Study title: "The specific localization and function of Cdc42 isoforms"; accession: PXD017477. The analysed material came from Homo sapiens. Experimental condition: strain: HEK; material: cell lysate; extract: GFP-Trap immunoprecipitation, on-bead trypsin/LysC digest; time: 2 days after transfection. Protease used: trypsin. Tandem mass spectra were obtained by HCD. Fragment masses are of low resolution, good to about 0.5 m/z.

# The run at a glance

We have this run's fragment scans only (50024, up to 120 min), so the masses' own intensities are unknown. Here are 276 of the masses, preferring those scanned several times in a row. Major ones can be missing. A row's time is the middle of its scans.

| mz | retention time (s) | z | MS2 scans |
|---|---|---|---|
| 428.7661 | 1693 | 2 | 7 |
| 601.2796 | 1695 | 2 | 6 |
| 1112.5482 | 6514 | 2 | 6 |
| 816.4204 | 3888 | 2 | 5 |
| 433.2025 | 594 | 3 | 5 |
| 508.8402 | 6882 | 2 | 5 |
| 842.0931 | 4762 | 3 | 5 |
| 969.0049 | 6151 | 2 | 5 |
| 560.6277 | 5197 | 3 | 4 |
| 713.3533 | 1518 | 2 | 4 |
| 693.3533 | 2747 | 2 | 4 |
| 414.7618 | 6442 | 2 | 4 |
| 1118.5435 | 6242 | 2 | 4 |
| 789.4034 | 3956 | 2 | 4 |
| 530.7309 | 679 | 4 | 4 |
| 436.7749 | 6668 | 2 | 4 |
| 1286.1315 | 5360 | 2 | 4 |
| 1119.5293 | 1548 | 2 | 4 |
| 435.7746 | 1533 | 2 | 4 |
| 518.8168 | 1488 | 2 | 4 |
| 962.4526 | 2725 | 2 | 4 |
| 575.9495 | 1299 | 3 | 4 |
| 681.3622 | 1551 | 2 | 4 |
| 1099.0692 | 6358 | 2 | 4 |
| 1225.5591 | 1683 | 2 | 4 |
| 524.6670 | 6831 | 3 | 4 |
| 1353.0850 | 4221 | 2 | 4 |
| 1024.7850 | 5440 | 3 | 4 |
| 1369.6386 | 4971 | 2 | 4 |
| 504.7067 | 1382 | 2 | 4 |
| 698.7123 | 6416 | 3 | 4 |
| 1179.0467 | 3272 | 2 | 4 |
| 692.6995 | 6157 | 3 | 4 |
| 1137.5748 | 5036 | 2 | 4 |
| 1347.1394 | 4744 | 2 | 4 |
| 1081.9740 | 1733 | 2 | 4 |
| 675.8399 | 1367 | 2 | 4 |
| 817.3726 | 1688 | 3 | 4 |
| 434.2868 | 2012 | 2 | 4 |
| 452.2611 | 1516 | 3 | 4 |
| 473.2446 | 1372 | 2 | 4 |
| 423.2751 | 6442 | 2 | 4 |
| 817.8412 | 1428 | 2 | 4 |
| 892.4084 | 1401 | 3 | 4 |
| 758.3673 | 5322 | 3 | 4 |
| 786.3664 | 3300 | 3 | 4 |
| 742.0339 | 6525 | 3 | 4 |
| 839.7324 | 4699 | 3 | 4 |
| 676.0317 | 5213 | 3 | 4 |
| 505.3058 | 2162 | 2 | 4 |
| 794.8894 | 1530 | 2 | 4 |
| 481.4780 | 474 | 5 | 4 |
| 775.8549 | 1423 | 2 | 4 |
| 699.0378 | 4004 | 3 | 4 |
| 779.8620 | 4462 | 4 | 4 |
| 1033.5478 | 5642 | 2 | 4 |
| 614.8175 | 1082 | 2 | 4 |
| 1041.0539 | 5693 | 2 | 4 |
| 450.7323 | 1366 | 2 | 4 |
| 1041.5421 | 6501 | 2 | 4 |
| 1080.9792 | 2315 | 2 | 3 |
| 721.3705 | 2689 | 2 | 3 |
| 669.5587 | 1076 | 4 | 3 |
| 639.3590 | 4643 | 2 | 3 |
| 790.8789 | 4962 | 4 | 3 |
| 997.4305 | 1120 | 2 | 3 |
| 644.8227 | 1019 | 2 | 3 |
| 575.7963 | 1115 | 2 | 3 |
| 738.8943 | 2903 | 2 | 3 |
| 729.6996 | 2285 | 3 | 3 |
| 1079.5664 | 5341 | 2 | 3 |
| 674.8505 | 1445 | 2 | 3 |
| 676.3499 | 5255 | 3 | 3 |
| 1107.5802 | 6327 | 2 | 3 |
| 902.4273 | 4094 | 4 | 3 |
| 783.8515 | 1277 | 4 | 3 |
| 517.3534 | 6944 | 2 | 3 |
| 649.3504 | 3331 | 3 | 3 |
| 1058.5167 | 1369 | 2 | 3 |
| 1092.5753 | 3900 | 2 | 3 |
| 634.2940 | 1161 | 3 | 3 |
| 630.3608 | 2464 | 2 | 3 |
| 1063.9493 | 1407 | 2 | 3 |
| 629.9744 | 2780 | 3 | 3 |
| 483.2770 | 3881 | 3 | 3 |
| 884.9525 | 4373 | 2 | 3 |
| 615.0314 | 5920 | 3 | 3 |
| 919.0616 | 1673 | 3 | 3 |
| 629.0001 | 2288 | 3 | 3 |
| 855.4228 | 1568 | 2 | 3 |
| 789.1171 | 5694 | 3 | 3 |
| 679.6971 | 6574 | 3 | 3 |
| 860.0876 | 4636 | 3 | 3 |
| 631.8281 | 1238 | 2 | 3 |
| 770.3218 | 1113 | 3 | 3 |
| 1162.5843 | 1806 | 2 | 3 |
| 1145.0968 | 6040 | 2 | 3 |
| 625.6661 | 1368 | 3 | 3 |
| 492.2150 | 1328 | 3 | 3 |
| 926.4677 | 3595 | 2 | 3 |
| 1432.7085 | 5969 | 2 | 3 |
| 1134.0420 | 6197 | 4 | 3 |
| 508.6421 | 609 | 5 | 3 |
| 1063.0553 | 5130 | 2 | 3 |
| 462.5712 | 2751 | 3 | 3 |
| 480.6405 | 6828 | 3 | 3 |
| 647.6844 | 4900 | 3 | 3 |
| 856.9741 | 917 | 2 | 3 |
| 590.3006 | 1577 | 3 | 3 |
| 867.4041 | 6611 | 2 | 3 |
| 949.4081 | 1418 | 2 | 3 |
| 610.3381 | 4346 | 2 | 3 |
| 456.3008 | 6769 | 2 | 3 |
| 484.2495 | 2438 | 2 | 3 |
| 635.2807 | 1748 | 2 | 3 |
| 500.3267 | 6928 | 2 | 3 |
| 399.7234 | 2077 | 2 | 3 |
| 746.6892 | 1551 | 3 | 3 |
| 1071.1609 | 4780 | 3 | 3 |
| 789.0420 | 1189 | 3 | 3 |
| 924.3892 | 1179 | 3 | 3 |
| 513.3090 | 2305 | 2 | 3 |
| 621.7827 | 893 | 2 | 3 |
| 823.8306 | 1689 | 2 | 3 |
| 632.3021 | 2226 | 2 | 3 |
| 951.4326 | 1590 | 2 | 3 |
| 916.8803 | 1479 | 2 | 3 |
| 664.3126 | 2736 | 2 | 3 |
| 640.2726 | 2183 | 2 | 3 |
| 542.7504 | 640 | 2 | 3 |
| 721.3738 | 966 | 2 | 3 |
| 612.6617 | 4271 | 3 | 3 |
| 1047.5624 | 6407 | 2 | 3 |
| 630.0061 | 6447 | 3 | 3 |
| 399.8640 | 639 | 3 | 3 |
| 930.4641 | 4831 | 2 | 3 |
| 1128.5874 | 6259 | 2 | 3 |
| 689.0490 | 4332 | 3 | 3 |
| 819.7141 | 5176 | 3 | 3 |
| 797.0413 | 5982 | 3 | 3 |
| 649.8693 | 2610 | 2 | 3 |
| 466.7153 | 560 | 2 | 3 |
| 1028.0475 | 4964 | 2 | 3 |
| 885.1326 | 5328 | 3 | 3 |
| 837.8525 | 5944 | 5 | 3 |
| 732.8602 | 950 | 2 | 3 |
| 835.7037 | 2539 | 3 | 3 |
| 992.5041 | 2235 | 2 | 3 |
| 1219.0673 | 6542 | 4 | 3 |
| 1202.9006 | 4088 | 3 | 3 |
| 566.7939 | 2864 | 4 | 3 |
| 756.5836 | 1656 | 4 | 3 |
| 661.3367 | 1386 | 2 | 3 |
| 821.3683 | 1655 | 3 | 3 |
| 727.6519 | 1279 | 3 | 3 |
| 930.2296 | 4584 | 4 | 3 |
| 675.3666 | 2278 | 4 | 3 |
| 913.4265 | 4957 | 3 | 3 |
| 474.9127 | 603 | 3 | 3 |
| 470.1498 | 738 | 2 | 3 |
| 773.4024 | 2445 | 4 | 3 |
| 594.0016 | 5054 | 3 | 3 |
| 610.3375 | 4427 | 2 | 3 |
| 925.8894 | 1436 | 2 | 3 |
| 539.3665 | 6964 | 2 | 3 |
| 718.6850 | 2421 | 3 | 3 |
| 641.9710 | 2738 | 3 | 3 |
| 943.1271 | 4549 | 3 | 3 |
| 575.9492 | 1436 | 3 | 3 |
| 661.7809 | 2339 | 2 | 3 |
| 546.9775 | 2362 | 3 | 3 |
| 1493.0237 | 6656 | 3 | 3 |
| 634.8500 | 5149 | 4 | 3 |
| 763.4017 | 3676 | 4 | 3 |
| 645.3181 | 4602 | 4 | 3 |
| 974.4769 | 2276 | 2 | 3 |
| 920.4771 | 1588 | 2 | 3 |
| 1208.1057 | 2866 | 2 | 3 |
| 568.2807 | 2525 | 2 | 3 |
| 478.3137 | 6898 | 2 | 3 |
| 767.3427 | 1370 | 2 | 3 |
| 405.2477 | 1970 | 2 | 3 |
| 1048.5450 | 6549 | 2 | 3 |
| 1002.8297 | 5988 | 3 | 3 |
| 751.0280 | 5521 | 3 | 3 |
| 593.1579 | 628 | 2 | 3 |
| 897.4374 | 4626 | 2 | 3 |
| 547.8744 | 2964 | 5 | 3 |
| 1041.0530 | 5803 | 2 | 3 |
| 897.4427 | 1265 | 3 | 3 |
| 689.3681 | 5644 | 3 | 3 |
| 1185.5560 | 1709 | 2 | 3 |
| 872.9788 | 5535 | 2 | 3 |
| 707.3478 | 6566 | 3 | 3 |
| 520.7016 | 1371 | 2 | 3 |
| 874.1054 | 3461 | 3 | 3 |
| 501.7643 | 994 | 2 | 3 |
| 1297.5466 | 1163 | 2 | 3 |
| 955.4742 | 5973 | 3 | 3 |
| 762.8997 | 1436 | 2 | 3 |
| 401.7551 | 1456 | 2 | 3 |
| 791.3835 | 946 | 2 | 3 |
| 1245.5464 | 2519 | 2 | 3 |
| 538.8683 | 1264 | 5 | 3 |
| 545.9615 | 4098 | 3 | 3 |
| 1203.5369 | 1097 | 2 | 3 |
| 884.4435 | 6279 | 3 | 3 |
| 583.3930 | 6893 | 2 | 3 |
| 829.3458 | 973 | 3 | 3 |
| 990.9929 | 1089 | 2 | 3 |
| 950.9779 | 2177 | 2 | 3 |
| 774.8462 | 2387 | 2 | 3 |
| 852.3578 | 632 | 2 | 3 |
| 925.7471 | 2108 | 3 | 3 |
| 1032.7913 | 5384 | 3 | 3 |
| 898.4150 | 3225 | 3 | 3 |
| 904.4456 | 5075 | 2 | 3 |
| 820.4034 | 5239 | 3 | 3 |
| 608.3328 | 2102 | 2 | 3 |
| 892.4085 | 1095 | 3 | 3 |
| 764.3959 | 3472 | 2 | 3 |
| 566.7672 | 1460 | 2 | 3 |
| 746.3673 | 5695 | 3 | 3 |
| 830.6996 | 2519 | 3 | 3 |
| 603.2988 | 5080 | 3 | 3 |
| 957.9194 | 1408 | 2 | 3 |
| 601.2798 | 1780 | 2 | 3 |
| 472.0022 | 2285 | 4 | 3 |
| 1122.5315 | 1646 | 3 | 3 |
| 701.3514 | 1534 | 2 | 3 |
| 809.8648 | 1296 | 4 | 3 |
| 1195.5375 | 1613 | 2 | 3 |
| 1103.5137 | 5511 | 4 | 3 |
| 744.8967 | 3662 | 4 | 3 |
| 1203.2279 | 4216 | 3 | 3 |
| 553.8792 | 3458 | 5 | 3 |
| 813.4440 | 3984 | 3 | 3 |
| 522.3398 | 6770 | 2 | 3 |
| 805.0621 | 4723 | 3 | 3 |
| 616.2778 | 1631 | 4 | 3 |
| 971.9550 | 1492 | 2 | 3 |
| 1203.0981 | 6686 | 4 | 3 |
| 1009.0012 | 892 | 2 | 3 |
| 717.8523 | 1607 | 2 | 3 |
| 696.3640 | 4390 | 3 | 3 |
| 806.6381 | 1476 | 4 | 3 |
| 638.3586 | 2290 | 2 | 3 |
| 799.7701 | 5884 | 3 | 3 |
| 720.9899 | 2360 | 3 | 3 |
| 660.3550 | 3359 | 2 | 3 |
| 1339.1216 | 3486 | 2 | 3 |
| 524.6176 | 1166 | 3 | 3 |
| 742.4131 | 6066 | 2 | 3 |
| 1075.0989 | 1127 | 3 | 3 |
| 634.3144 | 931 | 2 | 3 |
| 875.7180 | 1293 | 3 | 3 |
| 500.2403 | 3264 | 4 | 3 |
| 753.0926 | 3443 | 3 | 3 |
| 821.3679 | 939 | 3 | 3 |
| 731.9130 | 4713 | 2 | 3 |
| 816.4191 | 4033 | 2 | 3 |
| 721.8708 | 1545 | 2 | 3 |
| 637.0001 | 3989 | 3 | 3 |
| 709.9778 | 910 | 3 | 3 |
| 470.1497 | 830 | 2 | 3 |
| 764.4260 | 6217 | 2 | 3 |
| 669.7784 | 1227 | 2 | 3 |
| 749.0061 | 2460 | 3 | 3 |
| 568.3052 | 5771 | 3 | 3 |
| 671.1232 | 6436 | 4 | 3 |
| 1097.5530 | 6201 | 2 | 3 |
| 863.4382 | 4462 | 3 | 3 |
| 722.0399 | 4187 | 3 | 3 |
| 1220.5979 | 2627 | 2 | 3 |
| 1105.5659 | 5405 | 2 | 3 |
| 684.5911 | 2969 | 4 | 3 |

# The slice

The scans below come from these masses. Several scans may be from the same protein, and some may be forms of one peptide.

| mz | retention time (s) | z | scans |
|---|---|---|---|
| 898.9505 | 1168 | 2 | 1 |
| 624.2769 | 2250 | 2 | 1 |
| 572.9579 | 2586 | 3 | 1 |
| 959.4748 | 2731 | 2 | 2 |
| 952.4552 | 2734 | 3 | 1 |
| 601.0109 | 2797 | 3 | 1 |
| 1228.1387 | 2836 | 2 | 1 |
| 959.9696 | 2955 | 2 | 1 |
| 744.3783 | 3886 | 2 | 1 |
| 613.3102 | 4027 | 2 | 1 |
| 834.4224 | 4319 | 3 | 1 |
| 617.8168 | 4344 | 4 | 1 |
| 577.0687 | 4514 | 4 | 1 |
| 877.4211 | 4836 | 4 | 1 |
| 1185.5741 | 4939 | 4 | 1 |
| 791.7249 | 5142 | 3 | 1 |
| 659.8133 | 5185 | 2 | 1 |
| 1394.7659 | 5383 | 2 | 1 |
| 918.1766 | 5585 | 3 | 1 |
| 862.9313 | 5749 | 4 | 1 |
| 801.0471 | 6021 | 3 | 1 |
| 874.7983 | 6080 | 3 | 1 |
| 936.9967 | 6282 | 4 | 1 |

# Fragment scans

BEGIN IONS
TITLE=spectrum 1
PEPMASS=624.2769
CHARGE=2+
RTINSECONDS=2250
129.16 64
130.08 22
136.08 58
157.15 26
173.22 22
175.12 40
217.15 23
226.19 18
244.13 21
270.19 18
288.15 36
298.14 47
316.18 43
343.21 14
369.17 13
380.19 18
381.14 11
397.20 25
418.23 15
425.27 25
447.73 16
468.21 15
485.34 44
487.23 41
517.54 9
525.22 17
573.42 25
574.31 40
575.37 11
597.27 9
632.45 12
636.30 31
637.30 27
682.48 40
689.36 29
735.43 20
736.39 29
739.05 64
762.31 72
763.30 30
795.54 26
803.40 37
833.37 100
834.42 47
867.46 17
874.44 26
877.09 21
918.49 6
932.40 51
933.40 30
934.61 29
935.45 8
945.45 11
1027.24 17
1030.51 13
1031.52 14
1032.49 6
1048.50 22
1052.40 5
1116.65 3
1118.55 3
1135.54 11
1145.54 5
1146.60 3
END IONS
Possible peptides: no confident match

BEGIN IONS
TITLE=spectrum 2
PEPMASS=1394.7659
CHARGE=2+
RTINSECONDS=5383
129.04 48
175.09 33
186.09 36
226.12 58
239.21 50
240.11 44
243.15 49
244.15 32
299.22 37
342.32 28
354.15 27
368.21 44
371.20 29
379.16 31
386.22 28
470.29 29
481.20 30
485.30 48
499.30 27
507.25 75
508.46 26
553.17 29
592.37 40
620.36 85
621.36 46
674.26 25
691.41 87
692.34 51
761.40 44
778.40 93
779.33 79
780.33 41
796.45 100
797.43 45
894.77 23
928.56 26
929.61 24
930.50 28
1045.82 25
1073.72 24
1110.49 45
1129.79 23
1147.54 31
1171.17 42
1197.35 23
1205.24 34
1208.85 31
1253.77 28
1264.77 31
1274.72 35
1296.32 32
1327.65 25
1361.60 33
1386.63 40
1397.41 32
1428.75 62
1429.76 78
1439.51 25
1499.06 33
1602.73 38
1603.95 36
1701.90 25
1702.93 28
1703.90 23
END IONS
Possible peptides:
#1 GLAHQLASPGLTTLPEASDVGSITLALR	90%
Protein: Serine/threonine-protein kinase mTOR (MTOR, P42345)
Peaks accounted for:
| m/z | ion |
|---|---|
| 175.09 | y1 |
| 929.61 | y9 |
| 1428.75 | y14 |
| 379.16 | b4 |
| 507.25 | b5 |
| 620.36 | b6 |
| 691.41 | b7 |
| 778.40 | b8 |
| 930.50 | b19^2 |
| 674.26 | b7-NH3 |
| 761.40 | b8-NH3 |
| 592.37 | a6 |
| 621.36 | b6 M+1 |
| 692.34 | b7 M+1 |

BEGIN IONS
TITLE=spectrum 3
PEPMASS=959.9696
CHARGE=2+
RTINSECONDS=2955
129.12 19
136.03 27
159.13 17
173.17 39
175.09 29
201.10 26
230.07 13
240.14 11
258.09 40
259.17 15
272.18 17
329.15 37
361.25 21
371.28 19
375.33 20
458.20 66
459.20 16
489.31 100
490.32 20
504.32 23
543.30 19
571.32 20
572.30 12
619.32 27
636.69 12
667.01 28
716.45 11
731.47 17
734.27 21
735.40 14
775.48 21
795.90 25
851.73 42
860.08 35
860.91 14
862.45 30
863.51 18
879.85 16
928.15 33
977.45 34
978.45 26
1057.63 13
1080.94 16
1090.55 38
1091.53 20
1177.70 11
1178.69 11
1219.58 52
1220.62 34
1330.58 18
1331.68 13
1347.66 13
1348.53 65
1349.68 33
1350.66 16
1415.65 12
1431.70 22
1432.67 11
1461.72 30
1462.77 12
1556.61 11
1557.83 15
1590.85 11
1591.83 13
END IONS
Possible peptides:
#1 SIQEIQ[+0.9840]ELDKDDESLR	95%
Protein: Rho GDP-dissociation inhibitor 1 (ARHGDIA, P52565)
Peaks accounted for:
| m/z | ion |
|---|---|
| 175.09 | y1 |
| 375.33 | y3 |
| 504.32 | y4 |
| 619.32 | y5 |
| 734.27 | y6 |
| 862.45 | y7 |
| 977.45 | y8 |
| 489.31 | y8^2 |
| 1090.55 | y9 |
| 1219.58 | y10 |
| 1348.53 | y11 |
| 1461.72 | y12 |
| 731.47 | y12^2 |
| 1590.85 | y13 |
| 795.90 | y13^2 |
| 860.08 | y14^2 |
| 201.10 | b2 |
| 329.15 | b3 |
| 458.20 | b4 |
| 571.32 | b5 |
| 1057.63 | b9 |
| 1415.65 | b12 |
| 1330.58 | y11-H2O |
| 173.17 | a2 |
| 543.30 | a5 |
| 459.20 | b4 M+1 |
| 863.51 | y7 M+1 |
| 978.45 | y8 M+1 |
| 1091.53 | y9 M+1 |
| 1220.62 | y10 M+1 |
| 1331.68 | y11-H2O M+1 |
| 1349.68 | y11 M+1 |
| 1462.77 | y12 M+1 |
| 1591.83 | y13 M+1 |

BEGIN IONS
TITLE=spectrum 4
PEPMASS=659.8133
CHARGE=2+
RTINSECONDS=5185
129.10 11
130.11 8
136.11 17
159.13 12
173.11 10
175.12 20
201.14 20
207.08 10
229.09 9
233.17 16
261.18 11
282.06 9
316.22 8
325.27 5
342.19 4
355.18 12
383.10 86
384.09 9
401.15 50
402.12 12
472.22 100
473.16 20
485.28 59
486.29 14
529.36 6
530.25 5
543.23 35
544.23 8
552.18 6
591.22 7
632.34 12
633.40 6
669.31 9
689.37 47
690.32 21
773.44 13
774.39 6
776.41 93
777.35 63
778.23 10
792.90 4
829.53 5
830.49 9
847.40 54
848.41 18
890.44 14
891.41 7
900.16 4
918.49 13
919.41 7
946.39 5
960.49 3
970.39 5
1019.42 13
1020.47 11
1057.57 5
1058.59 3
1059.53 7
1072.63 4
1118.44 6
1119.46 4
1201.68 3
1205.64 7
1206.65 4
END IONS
Possible peptides: no peptide assigned

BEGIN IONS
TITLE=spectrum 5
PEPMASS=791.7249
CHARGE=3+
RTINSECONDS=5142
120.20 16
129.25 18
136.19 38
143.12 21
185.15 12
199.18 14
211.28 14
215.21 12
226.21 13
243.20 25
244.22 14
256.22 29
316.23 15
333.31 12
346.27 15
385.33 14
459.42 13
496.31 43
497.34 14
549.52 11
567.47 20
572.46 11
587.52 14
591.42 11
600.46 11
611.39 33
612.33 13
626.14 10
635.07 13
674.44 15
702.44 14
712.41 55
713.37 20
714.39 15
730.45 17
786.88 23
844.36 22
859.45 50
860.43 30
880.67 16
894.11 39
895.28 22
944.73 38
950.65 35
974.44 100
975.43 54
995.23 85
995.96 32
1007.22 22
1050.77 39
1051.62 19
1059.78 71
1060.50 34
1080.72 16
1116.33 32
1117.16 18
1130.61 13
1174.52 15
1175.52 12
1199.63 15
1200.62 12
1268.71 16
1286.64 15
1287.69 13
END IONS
Possible peptides:
#1 AALETVDRLTESLDFTDYASR	99%
Protein: Serine/threonine-protein kinase mTOR (MTOR, P42345)
Peaks accounted for:
| m/z | ion |
|---|---|
| 333.31 | y3 |
| 496.31 | y4 |
| 611.39 | y5 |
| 712.41 | y6 |
| 859.45 | y7 |
| 974.44 | y8 |
| 1174.52 | y10 |
| 944.73 | y16^2 |
| 995.23 | y17^2 |
| 1059.78 | y18^2 |
| 1116.33 | y19^2 |
| 143.12 | b2 |
| 256.22 | b3 |
| 385.33 | b4 |
| 1199.63 | b11 |
| 600.46 | b11^2 |
| 316.23 | y3-NH3 |
| 1268.71 | b12-H2O |
| 635.07 | b12-H2O^2 |
| 1286.64 | b12 or y11-NH3 |
| 120.20 | F immonium |
| 136.19 | Y immonium |
| 497.34 | y4 M+1 |
| 612.33 | y5 M+1 |
| 713.37 | y6 M+1 |
| 860.43 | y7 M+1 |
| 975.43 | y8 M+1 |
| 1175.52 | y10 M+1 |
| 1200.62 | b11 M+1 |

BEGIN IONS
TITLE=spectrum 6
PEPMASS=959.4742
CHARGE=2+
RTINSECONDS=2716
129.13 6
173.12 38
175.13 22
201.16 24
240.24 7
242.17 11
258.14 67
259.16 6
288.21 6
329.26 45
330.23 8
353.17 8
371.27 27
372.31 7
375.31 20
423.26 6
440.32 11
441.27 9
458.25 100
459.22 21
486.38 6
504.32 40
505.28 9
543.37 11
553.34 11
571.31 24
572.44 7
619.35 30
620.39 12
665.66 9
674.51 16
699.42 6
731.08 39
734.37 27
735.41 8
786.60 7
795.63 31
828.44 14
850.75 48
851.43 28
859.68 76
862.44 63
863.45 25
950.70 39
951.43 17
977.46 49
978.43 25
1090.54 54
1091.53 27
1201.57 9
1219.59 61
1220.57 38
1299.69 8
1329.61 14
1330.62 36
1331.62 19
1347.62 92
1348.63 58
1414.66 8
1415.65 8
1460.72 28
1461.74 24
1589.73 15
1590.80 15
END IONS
Compared with scan 3, the neutral mass is about 0.99 Da lighter. Recurring here: that scan's y6, y7, y8, y9, y10, y12^2, y13^2 and y14^2.
Possible peptides:
#1 SIQEIQELDKDDESLR	99%
Protein: Rho GDP-dissociation inhibitor 1 (ARHGDIA, P52565)
Peaks accounted for:
| m/z | ion |
|---|---|
| 175.13 | y1 |
| 288.21 | y2 |
| 375.31 | y3 |
| 504.32 | y4 |
| 619.35 | y5 |
| 734.37 | y6 |
| 862.44 | y7 |
| 977.46 | y8 |
| 1090.54 | y9 |
| 1219.59 | y10 |
| 1347.62 | y11 |
| 674.51 | y11^2 |
| 1460.72 | y12 |
| 731.08 | y12^2 |
| 1589.73 | y13 |
| 795.63 | y13^2 |
| 859.68 | y14^2 |
| 201.16 | b2 |
| 329.26 | b3 |
| 458.25 | b4 |
| 571.31 | b5 |
| 699.42 | b6 |
| 828.44 | b7 |
| 1299.69 | b11 |
| 1414.66 | b12 |
| 486.38 | y4-H2O |
| 1201.57 | y10-H2O |
| 1329.61 | y11-H2O |
| 1330.62 | y11-NH3 |
| 786.60 | y13-H2O^2 |
| 440.32 | b4-H2O |
| 553.34 | b5-H2O |
| 173.12 | a2 |
| 543.37 | a5 |
| 950.70 | precursor-H2O^2 |
| 951.43 | precursor-NH3^2 |
| 459.22 | b4 M+1 |
| 505.28 | y4 M+1 |
| 572.44 | b5 M+1 |
| 620.39 | y5 M+1 |
| 735.41 | y6 M+1 |
| 863.45 | y7 M+1 |
| 978.43 | y8 M+1 |
| 1091.53 | y9 M+1 |
| 1220.57 | y10 M+1 |
| 1331.62 | y11-NH3 M+1 |
| 1348.63 | y11 M+1 |
| 1415.65 | b12 M+1 |
| 1461.74 | y12 M+1 |
| 1590.80 | y13 M+1 |

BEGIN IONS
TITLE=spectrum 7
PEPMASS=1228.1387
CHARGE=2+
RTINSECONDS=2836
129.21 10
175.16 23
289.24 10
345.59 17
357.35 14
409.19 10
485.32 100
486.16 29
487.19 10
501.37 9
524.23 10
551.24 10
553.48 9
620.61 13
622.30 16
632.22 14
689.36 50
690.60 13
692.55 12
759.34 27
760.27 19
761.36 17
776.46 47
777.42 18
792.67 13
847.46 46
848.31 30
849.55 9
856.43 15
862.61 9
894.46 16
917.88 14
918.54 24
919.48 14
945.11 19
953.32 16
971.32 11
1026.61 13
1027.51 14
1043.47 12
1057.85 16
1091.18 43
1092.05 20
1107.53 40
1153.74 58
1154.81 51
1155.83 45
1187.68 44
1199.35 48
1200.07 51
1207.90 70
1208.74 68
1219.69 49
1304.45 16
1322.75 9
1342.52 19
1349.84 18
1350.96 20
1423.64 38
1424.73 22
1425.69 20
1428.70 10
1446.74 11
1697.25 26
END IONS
Possible peptides:
#1 HRLVNACLAEELPHIHAFEQK	90%
Protein: BolA-like protein 2 (BOLA2, Q9H3K6)
Peaks accounted for:
| m/z | ion |
|---|---|
| 551.24 | y4 |
| 622.30 | y5 |
| 759.34 | y6 |
| 1219.69 | y10 |
| 918.54 | y16^2 |
| 1107.53 | b10 |
| 1349.84 | b12 |
| 1446.74 | b13 |
| 792.67 | b14^2 |
| 1026.61 | b18^2 |
| 1091.18 | b19^2 |
| 776.46 | b7-H2O |
| 1428.70 | b13-H2O |

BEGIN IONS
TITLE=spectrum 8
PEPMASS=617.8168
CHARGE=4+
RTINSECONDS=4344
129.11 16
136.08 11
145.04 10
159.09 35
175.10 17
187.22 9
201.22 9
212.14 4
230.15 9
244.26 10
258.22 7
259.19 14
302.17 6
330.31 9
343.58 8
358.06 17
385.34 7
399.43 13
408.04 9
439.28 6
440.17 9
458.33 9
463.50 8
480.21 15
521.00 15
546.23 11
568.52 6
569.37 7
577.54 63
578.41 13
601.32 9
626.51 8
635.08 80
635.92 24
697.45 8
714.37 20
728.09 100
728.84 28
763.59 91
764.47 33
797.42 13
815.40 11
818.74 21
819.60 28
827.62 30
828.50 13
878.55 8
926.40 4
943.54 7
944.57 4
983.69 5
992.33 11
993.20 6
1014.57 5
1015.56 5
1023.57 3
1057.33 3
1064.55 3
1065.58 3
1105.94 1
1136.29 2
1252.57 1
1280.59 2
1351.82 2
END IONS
Possible peptides:
#1 SGNVKDLTQAWDLYYHVFRR	99%
Protein: Serine/threonine-protein kinase mTOR (MTOR, P42345)
Peaks accounted for:
| m/z | ion |
|---|---|
| 175.10 | y1 |
| 439.28 | y6^2 |
| 521.00 | y7^2 |
| 635.08 | y9^2 |
| 728.09 | y10^2 |
| 763.59 | y11^2 |
| 827.62 | y12^2 |
| 992.33 | y15^2 |
| 145.04 | b2 |
| 259.19 | b3 |
| 358.06 | b4 |
| 601.32 | b6 |
| 815.40 | b8 |
| 943.54 | b9 |
| 1014.57 | b10 |
| 1023.57 | y7-NH3 |
| 797.42 | b8-H2O |
| 926.40 | b9-NH3 |
| 577.54 | y4 or y8^2 |
| 697.45 | y5-NH3 or b7-NH3 |
| 714.37 | y5 or b7 |
| 136.08 | Y immonium |
| 159.09 | W immonium |
| 944.57 | b9 M+1 |

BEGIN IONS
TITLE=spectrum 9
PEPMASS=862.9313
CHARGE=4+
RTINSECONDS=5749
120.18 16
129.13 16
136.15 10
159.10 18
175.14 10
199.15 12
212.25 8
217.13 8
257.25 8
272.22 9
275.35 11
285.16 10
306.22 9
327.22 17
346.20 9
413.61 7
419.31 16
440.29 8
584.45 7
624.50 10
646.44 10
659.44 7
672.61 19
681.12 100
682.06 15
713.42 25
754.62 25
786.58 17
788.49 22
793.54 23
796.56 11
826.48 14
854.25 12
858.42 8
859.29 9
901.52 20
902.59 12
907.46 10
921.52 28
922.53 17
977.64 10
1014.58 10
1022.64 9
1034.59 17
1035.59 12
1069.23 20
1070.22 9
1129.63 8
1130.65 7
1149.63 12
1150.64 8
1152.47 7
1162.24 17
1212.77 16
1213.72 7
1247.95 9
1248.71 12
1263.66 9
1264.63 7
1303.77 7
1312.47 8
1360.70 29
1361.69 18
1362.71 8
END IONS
Possible peptides:
#1 HFGELEIQATWYEKLHEWEDALVAYDKK	99%
Protein: Serine/threonine-protein kinase mTOR (MTOR, P42345)
Peaks accounted for:
| m/z | ion |
|---|---|
| 275.35 | y2 |
| 624.50 | y5 |
| 907.46 | y8 |
| 1022.64 | y9 |
| 859.29 | y14^2 |
| 1069.23 | y17^2 |
| 1162.24 | y18^2 |
| 1212.77 | y19^2 |
| 1247.95 | y20^2 |
| 285.16 | b2 |
| 584.45 | b5 |
| 713.42 | b6 |
| 826.48 | b7 |
| 413.61 | b7^2 |
| 1149.63 | b18^2 |
| 129.13 | y1-H2O |
| 120.18 | F immonium |
| 136.15 | Y immonium |
| 159.10 | W immonium |

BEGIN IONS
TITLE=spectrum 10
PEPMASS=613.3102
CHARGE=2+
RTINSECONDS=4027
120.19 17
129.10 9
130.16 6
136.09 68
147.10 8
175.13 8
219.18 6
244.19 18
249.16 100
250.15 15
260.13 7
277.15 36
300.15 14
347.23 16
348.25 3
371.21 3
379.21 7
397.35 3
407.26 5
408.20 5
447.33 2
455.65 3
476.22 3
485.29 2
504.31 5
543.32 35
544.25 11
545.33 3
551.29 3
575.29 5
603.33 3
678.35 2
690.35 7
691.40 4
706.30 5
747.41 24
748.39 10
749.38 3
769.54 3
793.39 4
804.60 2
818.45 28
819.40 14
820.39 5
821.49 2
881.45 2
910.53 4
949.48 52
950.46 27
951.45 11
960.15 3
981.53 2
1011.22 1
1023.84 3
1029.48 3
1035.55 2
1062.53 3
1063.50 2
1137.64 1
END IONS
Possible peptides:
#1 YIMAGFPVCPK	90%
Protein: 2',5'-phosphodiesterase 12 (PDE12, Q6L8Q7)
Peaks accounted for:
| m/z | ion |
|---|---|
| 147.10 | y1 |
| 244.19 | y2 |
| 347.23 | y3 |
| 543.32 | y5 |
| 690.35 | y6 |
| 747.41 | y7 |
| 818.45 | y8 |
| 949.48 | y9 |
| 1062.53 | y10 |
| 277.15 | b2 |
| 408.20 | b3 |
| 129.10 | y1-H2O |
| 260.13 | b2-NH3 |
| 249.16 | a2 |
| 120.19 | F immonium |
| 544.25 | y5 M+1 |
| 691.40 | y6 M+1 |
| 748.39 | y7 M+1 |
| 819.40 | y8 M+1 |
| 950.46 | y9 M+1 |
| 1063.50 | y10 M+1 |

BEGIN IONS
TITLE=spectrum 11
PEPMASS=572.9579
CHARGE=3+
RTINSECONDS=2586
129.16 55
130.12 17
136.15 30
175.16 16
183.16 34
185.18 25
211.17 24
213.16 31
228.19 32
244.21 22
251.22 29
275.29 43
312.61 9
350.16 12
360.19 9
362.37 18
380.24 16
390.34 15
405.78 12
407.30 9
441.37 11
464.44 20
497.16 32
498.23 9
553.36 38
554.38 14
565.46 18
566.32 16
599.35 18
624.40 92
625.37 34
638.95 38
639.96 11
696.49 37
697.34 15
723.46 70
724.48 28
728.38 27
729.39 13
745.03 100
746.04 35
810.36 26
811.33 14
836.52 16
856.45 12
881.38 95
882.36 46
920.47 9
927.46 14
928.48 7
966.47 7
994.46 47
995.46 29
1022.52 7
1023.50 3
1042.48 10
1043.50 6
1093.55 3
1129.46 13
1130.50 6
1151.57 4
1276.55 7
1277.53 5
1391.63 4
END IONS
Compared with scan 9, this peptide measures about 1731.84 Da lighter. Recurring here: that scan's y2, y5 and y9.
Possible peptides:
#1 LHEWEDALVAYDKK	99%
Protein: Serine/threonine-protein kinase mTOR (MTOR, P42345)
Peaks accounted for:
| m/z | ion |
|---|---|
| 275.29 | y2 |
| 390.34 | y3 |
| 553.36 | y4 |
| 624.40 | y5 |
| 723.46 | y6 |
| 836.52 | y7 |
| 1022.52 | y9 |
| 1151.57 | y10 |
| 251.22 | b2 |
| 380.24 | b3 |
| 810.36 | b6 |
| 405.78 | b6^2 |
| 881.38 | b7 |
| 441.37 | b7^2 |
| 994.46 | b8 |
| 1093.55 | b9 |
| 129.16 | y1-H2O |
| 362.37 | y6^2 or b3-H2O |
| 136.15 | Y immonium |
| 554.38 | y4 M+1 |
| 625.37 | y5 M+1 |
| 724.48 | y6 M+1 |
| 811.33 | b6 M+1 |
| 882.36 | b7 M+1 |
| 995.46 | b8 M+1 |
| 1023.50 | y9 M+1 |

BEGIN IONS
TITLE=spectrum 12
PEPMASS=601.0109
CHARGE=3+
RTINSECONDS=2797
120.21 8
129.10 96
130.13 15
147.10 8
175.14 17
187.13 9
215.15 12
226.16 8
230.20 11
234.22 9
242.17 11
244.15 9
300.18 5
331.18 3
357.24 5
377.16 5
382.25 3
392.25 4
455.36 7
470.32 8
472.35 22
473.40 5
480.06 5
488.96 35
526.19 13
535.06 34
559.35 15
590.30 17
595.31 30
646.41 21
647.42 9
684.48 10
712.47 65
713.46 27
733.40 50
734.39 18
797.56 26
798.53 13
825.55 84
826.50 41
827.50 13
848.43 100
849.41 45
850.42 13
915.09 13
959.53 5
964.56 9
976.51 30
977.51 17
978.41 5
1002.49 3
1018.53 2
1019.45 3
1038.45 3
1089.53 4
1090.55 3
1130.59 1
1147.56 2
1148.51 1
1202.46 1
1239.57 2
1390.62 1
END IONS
Possible peptides:
#1 RLSLELLKDSSSPSLR	99%
Protein: Serine/threonine-protein kinase mTOR (MTOR, P42345)
Peaks accounted for:
| m/z | ion |
|---|---|
| 175.14 | y1 |
| 472.35 | y4 |
| 559.35 | y5 |
| 646.41 | y6 |
| 733.40 | y7 |
| 848.43 | y8 |
| 976.51 | y9 |
| 488.96 | y9^2 |
| 1089.53 | y10 |
| 470.32 | b4 |
| 300.18 | b5^2 |
| 712.47 | b6 |
| 825.55 | b7 |
| 535.06 | b9^2 |
| 455.36 | y4-NH3 |
| 959.53 | y9-NH3 |
| 129.10 | a1 |
| 242.17 | a2 |
| 684.48 | a6 |
| 797.56 | a7 |
| 595.31 | precursor-H2O^3 |
| 473.40 | y4 M+1 |
| 647.42 | y6 M+1 |
| 713.46 | b6 M+1 |
| 734.39 | y7 M+1 |
| 826.50 | b7 M+1 |
| 849.41 | y8 M+1 |
| 977.51 | y9 M+1 |
| 1090.55 | y10 M+1 |

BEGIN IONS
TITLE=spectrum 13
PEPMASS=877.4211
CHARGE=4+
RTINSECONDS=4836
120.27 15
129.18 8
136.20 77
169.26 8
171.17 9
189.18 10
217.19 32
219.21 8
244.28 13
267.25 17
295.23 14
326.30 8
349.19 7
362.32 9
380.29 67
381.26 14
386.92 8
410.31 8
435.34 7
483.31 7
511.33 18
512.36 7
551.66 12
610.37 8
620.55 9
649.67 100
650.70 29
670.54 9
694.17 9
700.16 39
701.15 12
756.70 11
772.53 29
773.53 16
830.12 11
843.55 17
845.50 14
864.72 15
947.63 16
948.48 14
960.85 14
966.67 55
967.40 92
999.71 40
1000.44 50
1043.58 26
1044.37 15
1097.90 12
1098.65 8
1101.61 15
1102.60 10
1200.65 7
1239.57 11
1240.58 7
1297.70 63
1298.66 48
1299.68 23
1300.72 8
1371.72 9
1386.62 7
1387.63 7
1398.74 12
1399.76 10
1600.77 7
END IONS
Possible peptides:
#1 TDYMVGSYGPRAEEYEFLTPVEEAPKGMLAR	99%
Protein: Rho GDP-dissociation inhibitor 1 (ARHGDIA, P52565)
Peaks accounted for:
| m/z | ion |
|---|---|
| 772.53 | y7 |
| 386.92 | y7^2 |
| 843.55 | y8 |
| 1101.61 | y10 |
| 1200.65 | y11 |
| 1297.70 | y12 |
| 1398.74 | y13 |
| 700.16 | y13^2 |
| 756.70 | y14^2 |
| 830.12 | y15^2 |
| 694.17 | y18^3 |
| 845.50 | y22^3 |
| 947.63 | y25^3 |
| 966.67 | y26^3 |
| 999.71 | y27^3 |
| 1097.90 | y29^3 |
| 217.19 | b2 |
| 380.29 | b3 |
| 511.33 | b4 |
| 610.37 | b5 |
| 189.18 | a2 |
| 483.31 | a4 |
| 649.67 | y12^2 or b12^2 |
| 1043.58 | y28^3 or a10 |
| 120.27 | F immonium |
| 136.20 | Y immonium |
| 381.26 | b3 M+1 |
| 512.36 | b4 M+1 |
| 773.53 | y7 M+1 |
| 1102.60 | y10 M+1 |
| 1399.76 | y13 M+1 |

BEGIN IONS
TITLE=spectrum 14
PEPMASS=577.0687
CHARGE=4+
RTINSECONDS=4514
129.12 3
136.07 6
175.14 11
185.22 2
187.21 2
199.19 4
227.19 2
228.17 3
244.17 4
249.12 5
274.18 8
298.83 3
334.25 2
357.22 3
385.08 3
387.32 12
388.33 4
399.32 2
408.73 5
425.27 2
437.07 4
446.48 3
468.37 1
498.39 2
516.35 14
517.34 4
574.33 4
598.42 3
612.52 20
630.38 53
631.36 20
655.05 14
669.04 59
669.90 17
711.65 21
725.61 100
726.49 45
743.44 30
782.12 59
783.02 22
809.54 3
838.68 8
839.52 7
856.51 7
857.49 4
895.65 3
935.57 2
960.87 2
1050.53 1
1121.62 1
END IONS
Possible peptides:
#1 GMNRDDRIHGALLILNELVR	99%
Protein: Serine/threonine-protein kinase mTOR (MTOR, P42345)
Peaks accounted for:
| m/z | ion |
|---|---|
| 175.14 | y1 |
| 274.18 | y2 |
| 387.32 | y3 |
| 516.35 | y4 |
| 630.38 | y5 |
| 743.44 | y6 |
| 856.51 | y7 |
| 574.33 | b5 |
| 612.52 | b11^2 |
| 669.04 | b12^2 |
| 725.61 | b13^2 |
| 782.12 | b14^2 |
| 895.65 | b16^2 |
| 498.39 | y4-H2O |
| 388.33 | y3 M+1 |
| 517.34 | y4 M+1 |
| 631.36 | y5 M+1 |

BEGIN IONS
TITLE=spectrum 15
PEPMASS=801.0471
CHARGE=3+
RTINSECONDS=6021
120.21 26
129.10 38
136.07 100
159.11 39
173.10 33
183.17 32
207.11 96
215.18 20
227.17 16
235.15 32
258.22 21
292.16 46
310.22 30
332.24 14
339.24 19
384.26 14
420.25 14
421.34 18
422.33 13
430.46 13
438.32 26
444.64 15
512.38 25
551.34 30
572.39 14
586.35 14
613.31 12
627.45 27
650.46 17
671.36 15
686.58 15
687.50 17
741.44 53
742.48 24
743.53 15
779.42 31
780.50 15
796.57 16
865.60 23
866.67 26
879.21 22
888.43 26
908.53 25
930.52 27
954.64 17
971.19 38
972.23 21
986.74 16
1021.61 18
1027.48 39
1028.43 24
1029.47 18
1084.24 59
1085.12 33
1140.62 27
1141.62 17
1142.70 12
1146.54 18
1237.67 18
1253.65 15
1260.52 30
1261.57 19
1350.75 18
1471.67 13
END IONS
Possible peptides:
#1 AYGAMVSCHMLSELEEVIQYK	90%
Protein: Serine/threonine-protein kinase mTOR (MTOR, P42345)
Peaks accounted for:
| m/z | ion |
|---|---|
| 310.22 | y2 |
| 438.32 | y3 |
| 551.34 | y4 |
| 650.46 | y5 |
| 779.42 | y6 |
| 908.53 | y7 |
| 1021.61 | y8 |
| 1237.67 | y10 |
| 1350.75 | y11 |
| 741.44 | y12^2 |
| 954.64 | y16^2 |
| 1084.24 | y19^2 |
| 235.15 | b2 |
| 292.16 | b3 |
| 129.10 | y1-H2O |
| 420.25 | y3-H2O |
| 1146.54 | b11-H2O |
| 207.11 | a2 |
| 136.07 | Y immonium |
| 780.50 | y6 M+1 |

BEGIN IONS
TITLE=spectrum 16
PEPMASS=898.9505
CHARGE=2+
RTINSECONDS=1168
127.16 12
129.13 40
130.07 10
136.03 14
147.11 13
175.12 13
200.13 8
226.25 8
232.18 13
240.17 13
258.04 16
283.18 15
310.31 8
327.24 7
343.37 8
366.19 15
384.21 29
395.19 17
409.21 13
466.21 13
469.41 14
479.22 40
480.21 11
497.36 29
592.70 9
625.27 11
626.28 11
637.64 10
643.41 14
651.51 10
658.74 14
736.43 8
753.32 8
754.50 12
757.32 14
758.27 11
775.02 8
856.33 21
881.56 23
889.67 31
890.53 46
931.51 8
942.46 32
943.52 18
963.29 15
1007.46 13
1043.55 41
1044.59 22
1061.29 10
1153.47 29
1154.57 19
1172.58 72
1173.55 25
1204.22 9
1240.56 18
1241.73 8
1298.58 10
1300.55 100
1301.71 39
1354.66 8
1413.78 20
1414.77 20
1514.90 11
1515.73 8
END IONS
Possible peptides:
#1 GPQTLKETSFNQAYGR	99%
Protein: Serine/threonine-protein kinase mTOR (MTOR, P42345)
Peaks accounted for:
| m/z | ion |
|---|---|
| 175.12 | y1 |
| 232.18 | y2 |
| 395.19 | y3 |
| 466.21 | y4 |
| 942.46 | y8 |
| 1043.55 | y9 |
| 1172.58 | y10 |
| 1300.55 | y11 |
| 1413.78 | y12 |
| 1514.90 | y13 |
| 283.18 | b3 |
| 384.21 | b4 |
| 497.36 | b5 |
| 625.27 | b6 |
| 754.50 | b7 |
| 366.19 | b4-H2O |
| 479.22 | b5-H2O |
| 736.43 | b7-H2O |
| 127.16 | a2 |
| 889.67 | precursor-H2O^2 |
| 136.03 | Y immonium |
| 943.52 | y8 M+1 |
| 1044.59 | y9 M+1 |
| 1173.55 | y10 M+1 |
| 1301.71 | y11 M+1 |
| 1414.77 | y12 M+1 |
| 1515.73 | y13 M+1 |

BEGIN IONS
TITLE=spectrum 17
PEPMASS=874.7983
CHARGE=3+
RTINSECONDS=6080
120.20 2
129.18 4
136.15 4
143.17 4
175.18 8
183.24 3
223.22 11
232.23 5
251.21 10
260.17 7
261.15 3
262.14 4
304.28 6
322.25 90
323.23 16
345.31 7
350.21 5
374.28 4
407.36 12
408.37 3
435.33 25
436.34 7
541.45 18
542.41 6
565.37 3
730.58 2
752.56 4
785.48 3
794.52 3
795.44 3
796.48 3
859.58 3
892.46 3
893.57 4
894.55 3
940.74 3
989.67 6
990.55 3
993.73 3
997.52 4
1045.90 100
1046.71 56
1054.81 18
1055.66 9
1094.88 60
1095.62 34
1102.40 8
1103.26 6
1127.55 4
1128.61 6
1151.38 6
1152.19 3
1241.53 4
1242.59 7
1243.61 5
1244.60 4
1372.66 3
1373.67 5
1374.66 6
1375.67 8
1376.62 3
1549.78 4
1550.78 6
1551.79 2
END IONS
Possible peptides:
#1 IAHIPLYFVNAQFPRFS[+79.9663]PVLGR	85%
Protein: Aladin (AAAS, Q9NRG9)
Peaks accounted for:
| m/z | ion |
|---|---|
| 175.18 | y1 |
| 232.23 | y2 |
| 345.31 | y3 |
| 541.45 | y5 |
| 989.67 | y16^2 |
| 1094.88 | y18^2 |
| 1151.38 | y19^2 |
| 322.25 | b3 |
| 435.33 | b4 |
| 1054.81 | b9 |
| 940.74 | y16-H3PO4^2 |
| 1102.40 | y19-H3PO4^2 |
| 304.28 | b3-H2O |
| 407.36 | a4 |
| 1045.90 | y17^2 or y18-H3PO4^2 |
| 120.20 | F immonium |
| 136.15 | Y immonium |
| 436.34 | b4 M+1 |
| 542.41 | y5 M+1 |
| 1055.66 | b9 M+1 |

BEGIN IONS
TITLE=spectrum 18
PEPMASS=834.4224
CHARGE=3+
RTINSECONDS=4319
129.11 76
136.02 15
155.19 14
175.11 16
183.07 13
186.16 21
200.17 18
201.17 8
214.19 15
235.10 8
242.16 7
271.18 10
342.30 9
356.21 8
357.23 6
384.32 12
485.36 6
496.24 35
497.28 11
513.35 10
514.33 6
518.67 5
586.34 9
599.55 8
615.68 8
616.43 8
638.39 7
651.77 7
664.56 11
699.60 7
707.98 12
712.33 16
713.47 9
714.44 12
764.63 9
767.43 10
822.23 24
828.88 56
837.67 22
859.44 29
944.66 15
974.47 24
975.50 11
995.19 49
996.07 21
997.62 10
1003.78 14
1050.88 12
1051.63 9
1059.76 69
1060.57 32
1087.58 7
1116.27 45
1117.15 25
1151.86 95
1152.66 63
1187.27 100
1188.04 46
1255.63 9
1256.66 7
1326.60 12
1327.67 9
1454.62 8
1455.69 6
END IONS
Compared with scan 5, this peptide measures about 128.09 Da heavier. The peaks in common include that scan's y4, y6, y7, y8, y16^2, y17^2, y18^2 and y19^2. Shifted by that mass, divided by the ion's charge: scan 5's b2 to 271.18 (b3 here), b3 to 384.32 (b4 here), b4 to 513.35 (b5 here), b11^2 to 664.56 (b12^2 here).
Possible peptides:
#1 KAALETVDRLTESLDFTDYASR	99%
Protein: Serine/threonine-protein kinase mTOR (MTOR, P42345)
Peaks accounted for:
| m/z | ion |
|---|---|
| 175.11 | y1 |
| 496.24 | y4 |
| 712.33 | y6 |
| 859.44 | y7 |
| 974.47 | y8 |
| 1087.58 | y9 |
| 837.67 | y14^2 |
| 944.66 | y16^2 |
| 995.19 | y17^2 |
| 1059.76 | y18^2 |
| 1116.27 | y19^2 |
| 1151.86 | y20^2 |
| 1187.27 | y21^2 |
| 200.17 | b2 |
| 271.18 | b3 |
| 384.32 | b4 |
| 513.35 | b5 |
| 664.56 | b12^2 |
| 707.98 | b13^2 |
| 764.63 | b14^2 |
| 822.23 | b15^2 |
| 1003.78 | b18^2 |
| 183.07 | b2-NH3 |
| 485.36 | a5 |
| 586.34 | a6 |
| 136.02 | Y immonium |
| 497.28 | y4 M+1 |
| 975.50 | y8 M+1 |

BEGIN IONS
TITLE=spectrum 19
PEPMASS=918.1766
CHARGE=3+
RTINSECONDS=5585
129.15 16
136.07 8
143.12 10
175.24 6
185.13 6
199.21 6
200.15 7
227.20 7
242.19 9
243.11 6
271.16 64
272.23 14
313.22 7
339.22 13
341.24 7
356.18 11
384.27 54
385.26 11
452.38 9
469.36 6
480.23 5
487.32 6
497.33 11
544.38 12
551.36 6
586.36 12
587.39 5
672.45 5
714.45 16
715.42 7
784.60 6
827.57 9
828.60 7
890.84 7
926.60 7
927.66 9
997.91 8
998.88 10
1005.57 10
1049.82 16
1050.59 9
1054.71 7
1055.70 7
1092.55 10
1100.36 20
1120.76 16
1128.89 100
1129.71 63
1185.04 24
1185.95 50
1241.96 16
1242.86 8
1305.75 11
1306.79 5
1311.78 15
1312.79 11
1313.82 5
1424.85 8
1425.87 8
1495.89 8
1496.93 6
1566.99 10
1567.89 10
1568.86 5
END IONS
Possible peptides:
#1 AAQLIGTCSQNVAAIQEQVLGLGALRK	90%
Protein: Hsp70-binding protein 1 (HSPBP1, Q9NZL4)
Peaks accounted for:
| m/z | ion |
|---|---|
| 487.32 | y4 |
| 544.38 | y5 |
| 714.45 | y7 |
| 827.57 | y8 |
| 926.60 | y9 |
| 1054.71 | y10 |
| 1311.78 | y12 |
| 1424.85 | y13 |
| 1495.89 | y14 |
| 1566.99 | y15 |
| 890.84 | y17^2 |
| 1049.82 | y20^2 |
| 1100.36 | y21^2 |
| 1128.89 | y22^2 |
| 1185.04 | y23^2 |
| 1241.96 | y24^2 |
| 1305.75 | y25^2 |
| 143.12 | b2 |
| 271.16 | b3 |
| 136.07 | b3^2 |
| 384.27 | b4 |
| 497.33 | b5 |
| 129.15 | y1-H2O |
| 480.23 | b5-NH3 |
| 356.18 | a4 |
| 385.26 | b4 M+1 |
| 715.42 | y7 M+1 |
| 1312.79 | y12 M+1 |
| 1425.87 | y13 M+1 |
| 1496.93 | y14 M+1 |
| 1567.89 | y15 M+1 |

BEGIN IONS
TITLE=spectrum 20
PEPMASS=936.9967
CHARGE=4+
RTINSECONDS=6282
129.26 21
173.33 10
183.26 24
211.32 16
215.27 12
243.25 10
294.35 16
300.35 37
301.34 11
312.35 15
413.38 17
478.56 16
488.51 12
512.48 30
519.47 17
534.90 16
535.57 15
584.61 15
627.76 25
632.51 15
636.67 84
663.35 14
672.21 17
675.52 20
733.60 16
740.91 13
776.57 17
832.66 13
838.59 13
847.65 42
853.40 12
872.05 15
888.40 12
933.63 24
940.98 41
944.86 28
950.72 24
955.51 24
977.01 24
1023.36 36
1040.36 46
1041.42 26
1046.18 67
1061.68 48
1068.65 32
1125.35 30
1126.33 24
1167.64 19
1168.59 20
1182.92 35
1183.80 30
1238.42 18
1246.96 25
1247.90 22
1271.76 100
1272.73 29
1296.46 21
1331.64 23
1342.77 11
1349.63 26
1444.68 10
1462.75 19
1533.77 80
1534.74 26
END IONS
Possible peptides: no peptide assigned

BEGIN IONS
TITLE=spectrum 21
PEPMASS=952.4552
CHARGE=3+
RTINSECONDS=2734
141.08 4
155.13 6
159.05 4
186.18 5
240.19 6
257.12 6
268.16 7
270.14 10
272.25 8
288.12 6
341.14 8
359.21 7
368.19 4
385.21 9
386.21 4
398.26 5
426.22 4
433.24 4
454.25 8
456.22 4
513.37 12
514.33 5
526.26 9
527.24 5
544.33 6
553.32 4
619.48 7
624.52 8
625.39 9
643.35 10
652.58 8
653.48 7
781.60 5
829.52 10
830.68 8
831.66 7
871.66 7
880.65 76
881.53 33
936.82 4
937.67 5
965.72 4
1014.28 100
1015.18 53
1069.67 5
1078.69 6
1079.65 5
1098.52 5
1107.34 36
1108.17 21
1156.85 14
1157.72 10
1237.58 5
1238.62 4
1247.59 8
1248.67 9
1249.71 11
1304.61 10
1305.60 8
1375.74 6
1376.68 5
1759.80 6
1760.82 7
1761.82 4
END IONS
Possible peptides:
#1 GTEAGQVGEPGIPTGEAGPSCSSASDKLPR	90%
Protein: Protein phosphatase 1G (PPM1G, O15355)
Peaks accounted for:
| m/z | ion |
|---|---|
| 272.25 | y2 |
| 385.21 | y3 |
| 513.37 | y4 |
| 257.12 | y4^2 |
| 1247.59 | y12 |
| 624.52 | y12^2 |
| 1304.61 | y13 |
| 1375.74 | y14 |
| 781.60 | y16^2 |
| 1759.80 | y18 |
| 880.65 | y18^2 |
| 965.72 | y20^2 |
| 1014.28 | y21^2 |
| 1078.69 | y22^2 |
| 1107.34 | y23^2 |
| 1156.85 | y24^2 |
| 159.05 | b2 |
| 288.12 | b3 |
| 359.21 | b4 |
| 544.33 | b6 |
| 643.35 | b7 |
| 829.52 | b9 |
| 368.19 | y3-NH3 |
| 1069.67 | y22-H2O^2 |
| 141.08 | b2-H2O |
| 270.14 | b3-H2O |
| 341.14 | b4-H2O |
| 398.26 | b5-H2O |
| 526.26 | b6-H2O |
| 625.39 | b7-H2O or y19^3 |
| 514.33 | y4 M+1 |
| 1305.60 | y13 M+1 |
| 1376.68 | y14 M+1 |
| 1760.82 | y18 M+1 |

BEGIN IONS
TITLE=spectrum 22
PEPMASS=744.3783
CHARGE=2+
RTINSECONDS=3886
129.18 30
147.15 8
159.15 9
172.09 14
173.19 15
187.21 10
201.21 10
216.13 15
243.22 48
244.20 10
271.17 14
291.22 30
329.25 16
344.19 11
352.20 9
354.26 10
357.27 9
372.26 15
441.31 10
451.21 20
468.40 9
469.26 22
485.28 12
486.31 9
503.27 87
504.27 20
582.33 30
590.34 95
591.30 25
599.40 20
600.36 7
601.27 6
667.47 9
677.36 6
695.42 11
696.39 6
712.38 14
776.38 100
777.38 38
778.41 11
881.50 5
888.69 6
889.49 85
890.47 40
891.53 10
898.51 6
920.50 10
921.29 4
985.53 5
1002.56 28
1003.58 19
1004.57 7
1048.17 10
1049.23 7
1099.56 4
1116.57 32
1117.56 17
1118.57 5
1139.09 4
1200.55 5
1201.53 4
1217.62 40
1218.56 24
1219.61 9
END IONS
Possible peptides:
#1 GGGVTNLLWSPDGSK	99%
Protein: Aladin (AAAS, Q9NRG9)
Peaks accounted for:
| m/z | ion |
|---|---|
| 147.15 | y1 |
| 291.22 | y3 |
| 503.27 | y5 |
| 590.34 | y6 |
| 776.38 | y7 |
| 889.49 | y8 |
| 1002.56 | y9 |
| 1116.57 | y10 |
| 1217.62 | y11 |
| 172.09 | b3 |
| 271.17 | b4 |
| 372.26 | b5 |
| 486.31 | b6 |
| 599.40 | b7 |
| 712.38 | b8 |
| 898.51 | b9 |
| 129.18 | y1-H2O |
| 216.13 | y2-H2O |
| 485.28 | y5-H2O |
| 1099.56 | y10-NH3 |
| 1200.55 | y11-NH3 |
| 354.26 | b5-H2O |
| 468.40 | b6-H2O |
| 469.26 | b6-NH3 |
| 582.33 | b7-NH3 |
| 695.42 | b8-NH3 |
| 881.50 | b9-NH3 |
| 243.22 | a4 |
| 344.19 | a5 |
| 159.15 | W immonium |
| 504.27 | y5 M+1 |
| 591.30 | y6 M+1 |
| 696.39 | b8-NH3 M+1 |
| 777.38 | y7 M+1 |
| 890.47 | y8 M+1 |
| 1003.58 | y9 M+1 |
| 1117.56 | y10 M+1 |
| 1201.53 | y11-NH3 M+1 |
| 1218.56 | y11 M+1 |

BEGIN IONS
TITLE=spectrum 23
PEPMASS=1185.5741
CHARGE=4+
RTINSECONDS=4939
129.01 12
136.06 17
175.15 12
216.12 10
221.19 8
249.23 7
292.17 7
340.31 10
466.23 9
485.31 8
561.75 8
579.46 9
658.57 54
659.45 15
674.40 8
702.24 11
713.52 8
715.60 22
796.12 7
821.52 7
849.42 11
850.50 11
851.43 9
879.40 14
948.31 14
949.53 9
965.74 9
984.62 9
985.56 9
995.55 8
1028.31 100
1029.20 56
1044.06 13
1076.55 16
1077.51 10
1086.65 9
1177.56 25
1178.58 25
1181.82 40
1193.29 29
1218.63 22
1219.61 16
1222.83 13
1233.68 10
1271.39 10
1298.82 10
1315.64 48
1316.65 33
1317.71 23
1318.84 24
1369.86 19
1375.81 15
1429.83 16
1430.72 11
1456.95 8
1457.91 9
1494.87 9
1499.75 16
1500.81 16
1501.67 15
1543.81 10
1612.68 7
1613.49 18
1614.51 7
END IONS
Possible peptides:
#1 TFTSQHFVQTPNKPDVTNENVFCIYQSAINPPHYELIYQR	90%
Protein: Transmembrane protein 209 (TMEM209, Q96SK2)
Peaks accounted for:
| m/z | ion |
|---|---|
| 175.15 | y1 |
| 466.23 | y3 |
| 579.46 | y4 |
| 821.52 | y6 |
| 984.62 | y7 |
| 1218.63 | y9 |
| 1315.64 | y10 |
| 658.57 | y10^2 |
| 1429.83 | y11 |
| 715.60 | y11^2 |
| 1456.95 | y24^2 |
| 1612.68 | y27^2 |
| 249.23 | b2 |
| 702.24 | b6 |
| 849.42 | b7 |
| 948.31 | b8 |
| 1076.55 | b9 |
| 1177.56 | b10 |
| 1086.65 | b19^2 |
| 1193.29 | b21^2 |
| 796.12 | b21^3 |
| 879.40 | b23^3 |
| 1499.75 | b13-NH3 |
| 221.19 | a2 |
| 136.06 | Y immonium |
| 1077.51 | b9 M+1 |
| 1219.61 | y9 M+1 |
| 1316.65 | y10 M+1 |
| 1430.72 | y11 M+1 |
| 1500.81 | b13-NH3 M+1 |

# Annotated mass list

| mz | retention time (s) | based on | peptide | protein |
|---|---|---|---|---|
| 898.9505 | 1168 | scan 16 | GPQTLKETSFNQAYGR | MTOR |
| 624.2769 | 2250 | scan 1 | unknown | - |
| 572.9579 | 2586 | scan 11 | LHEWEDALVAYDKK | MTOR |
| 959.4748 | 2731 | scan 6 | SIQEIQELDKDDESLR | ARHGDIA |
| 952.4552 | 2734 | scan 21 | GTEAGQVGEPGIPTGEAGPSCSSASDKLPR | PPM1G |
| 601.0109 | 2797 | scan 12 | RLSLELLKDSSSPSLR | MTOR |
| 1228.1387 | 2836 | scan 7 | HRLVNACLAEELPHIHAFEQK | BOLA2 |
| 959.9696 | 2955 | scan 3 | SIQEIQ[+0.9840]ELDKDDESLR | ARHGDIA |
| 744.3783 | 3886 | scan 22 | GGGVTNLLWSPDGSK | AAAS |
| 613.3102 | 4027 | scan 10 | YIMAGFPVCPK | PDE12 |
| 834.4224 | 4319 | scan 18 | KAALETVDRLTESLDFTDYASR | MTOR |
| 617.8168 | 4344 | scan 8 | SGNVKDLTQAWDLYYHVFRR | MTOR |
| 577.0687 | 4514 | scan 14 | GMNRDDRIHGALLILNELVR | MTOR |
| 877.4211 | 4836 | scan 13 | TDYMVGSYGPRAEEYEFLTPVEEAPKGMLAR | ARHGDIA |
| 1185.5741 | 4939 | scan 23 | TFTSQHFVQTPNKPDVTNENVFCIYQSAINPPHYELIYQR | TMEM209 |
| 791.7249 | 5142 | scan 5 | AALETVDRLTESLDFTDYASR | MTOR |
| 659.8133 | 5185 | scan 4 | unknown | - |
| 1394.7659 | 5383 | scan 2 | GLAHQLASPGLTTLPEASDVGSITLALR | MTOR |
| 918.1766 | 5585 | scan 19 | AAQLIGTCSQNVAAIQEQVLGLGALRK | HSPBP1 |
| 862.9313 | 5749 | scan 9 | HFGELEIQATWYEKLHEWEDALVAYDKK | MTOR |
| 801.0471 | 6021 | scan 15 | AYGAMVSCHMLSELEEVIQYK | MTOR |
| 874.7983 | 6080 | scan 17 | IAHIPLYFVNAQFPRFS[+79.9663]PVLGR | AAAS |
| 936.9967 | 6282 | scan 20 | unknown | - |

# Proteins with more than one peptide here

- Scans 2, 5, 8, 9, 11, 12, 14, 15, 16 and 18: 10 peptides of Serine/threonine-protein kinase mTOR (MTOR, P42345). These scans cover residues 254-273, 560-587, 1133-1154, 1286-1301, 1439-1466, 1586-1606, 2061-2076 and 2091-2110 of its 2549 residues.
- Scans 3, 6 and 13: 2 peptides of Rho GDP-dissociation inhibitor 1 (ARHGDIA, P52565). These scans cover residues 34-49 and 142-172 of its 204 residues.
- Scans 17 and 22: 2 peptides of Aladin (AAAS, Q9NRG9). These scans cover residues 287-301 and 479-500 of its 546 residues.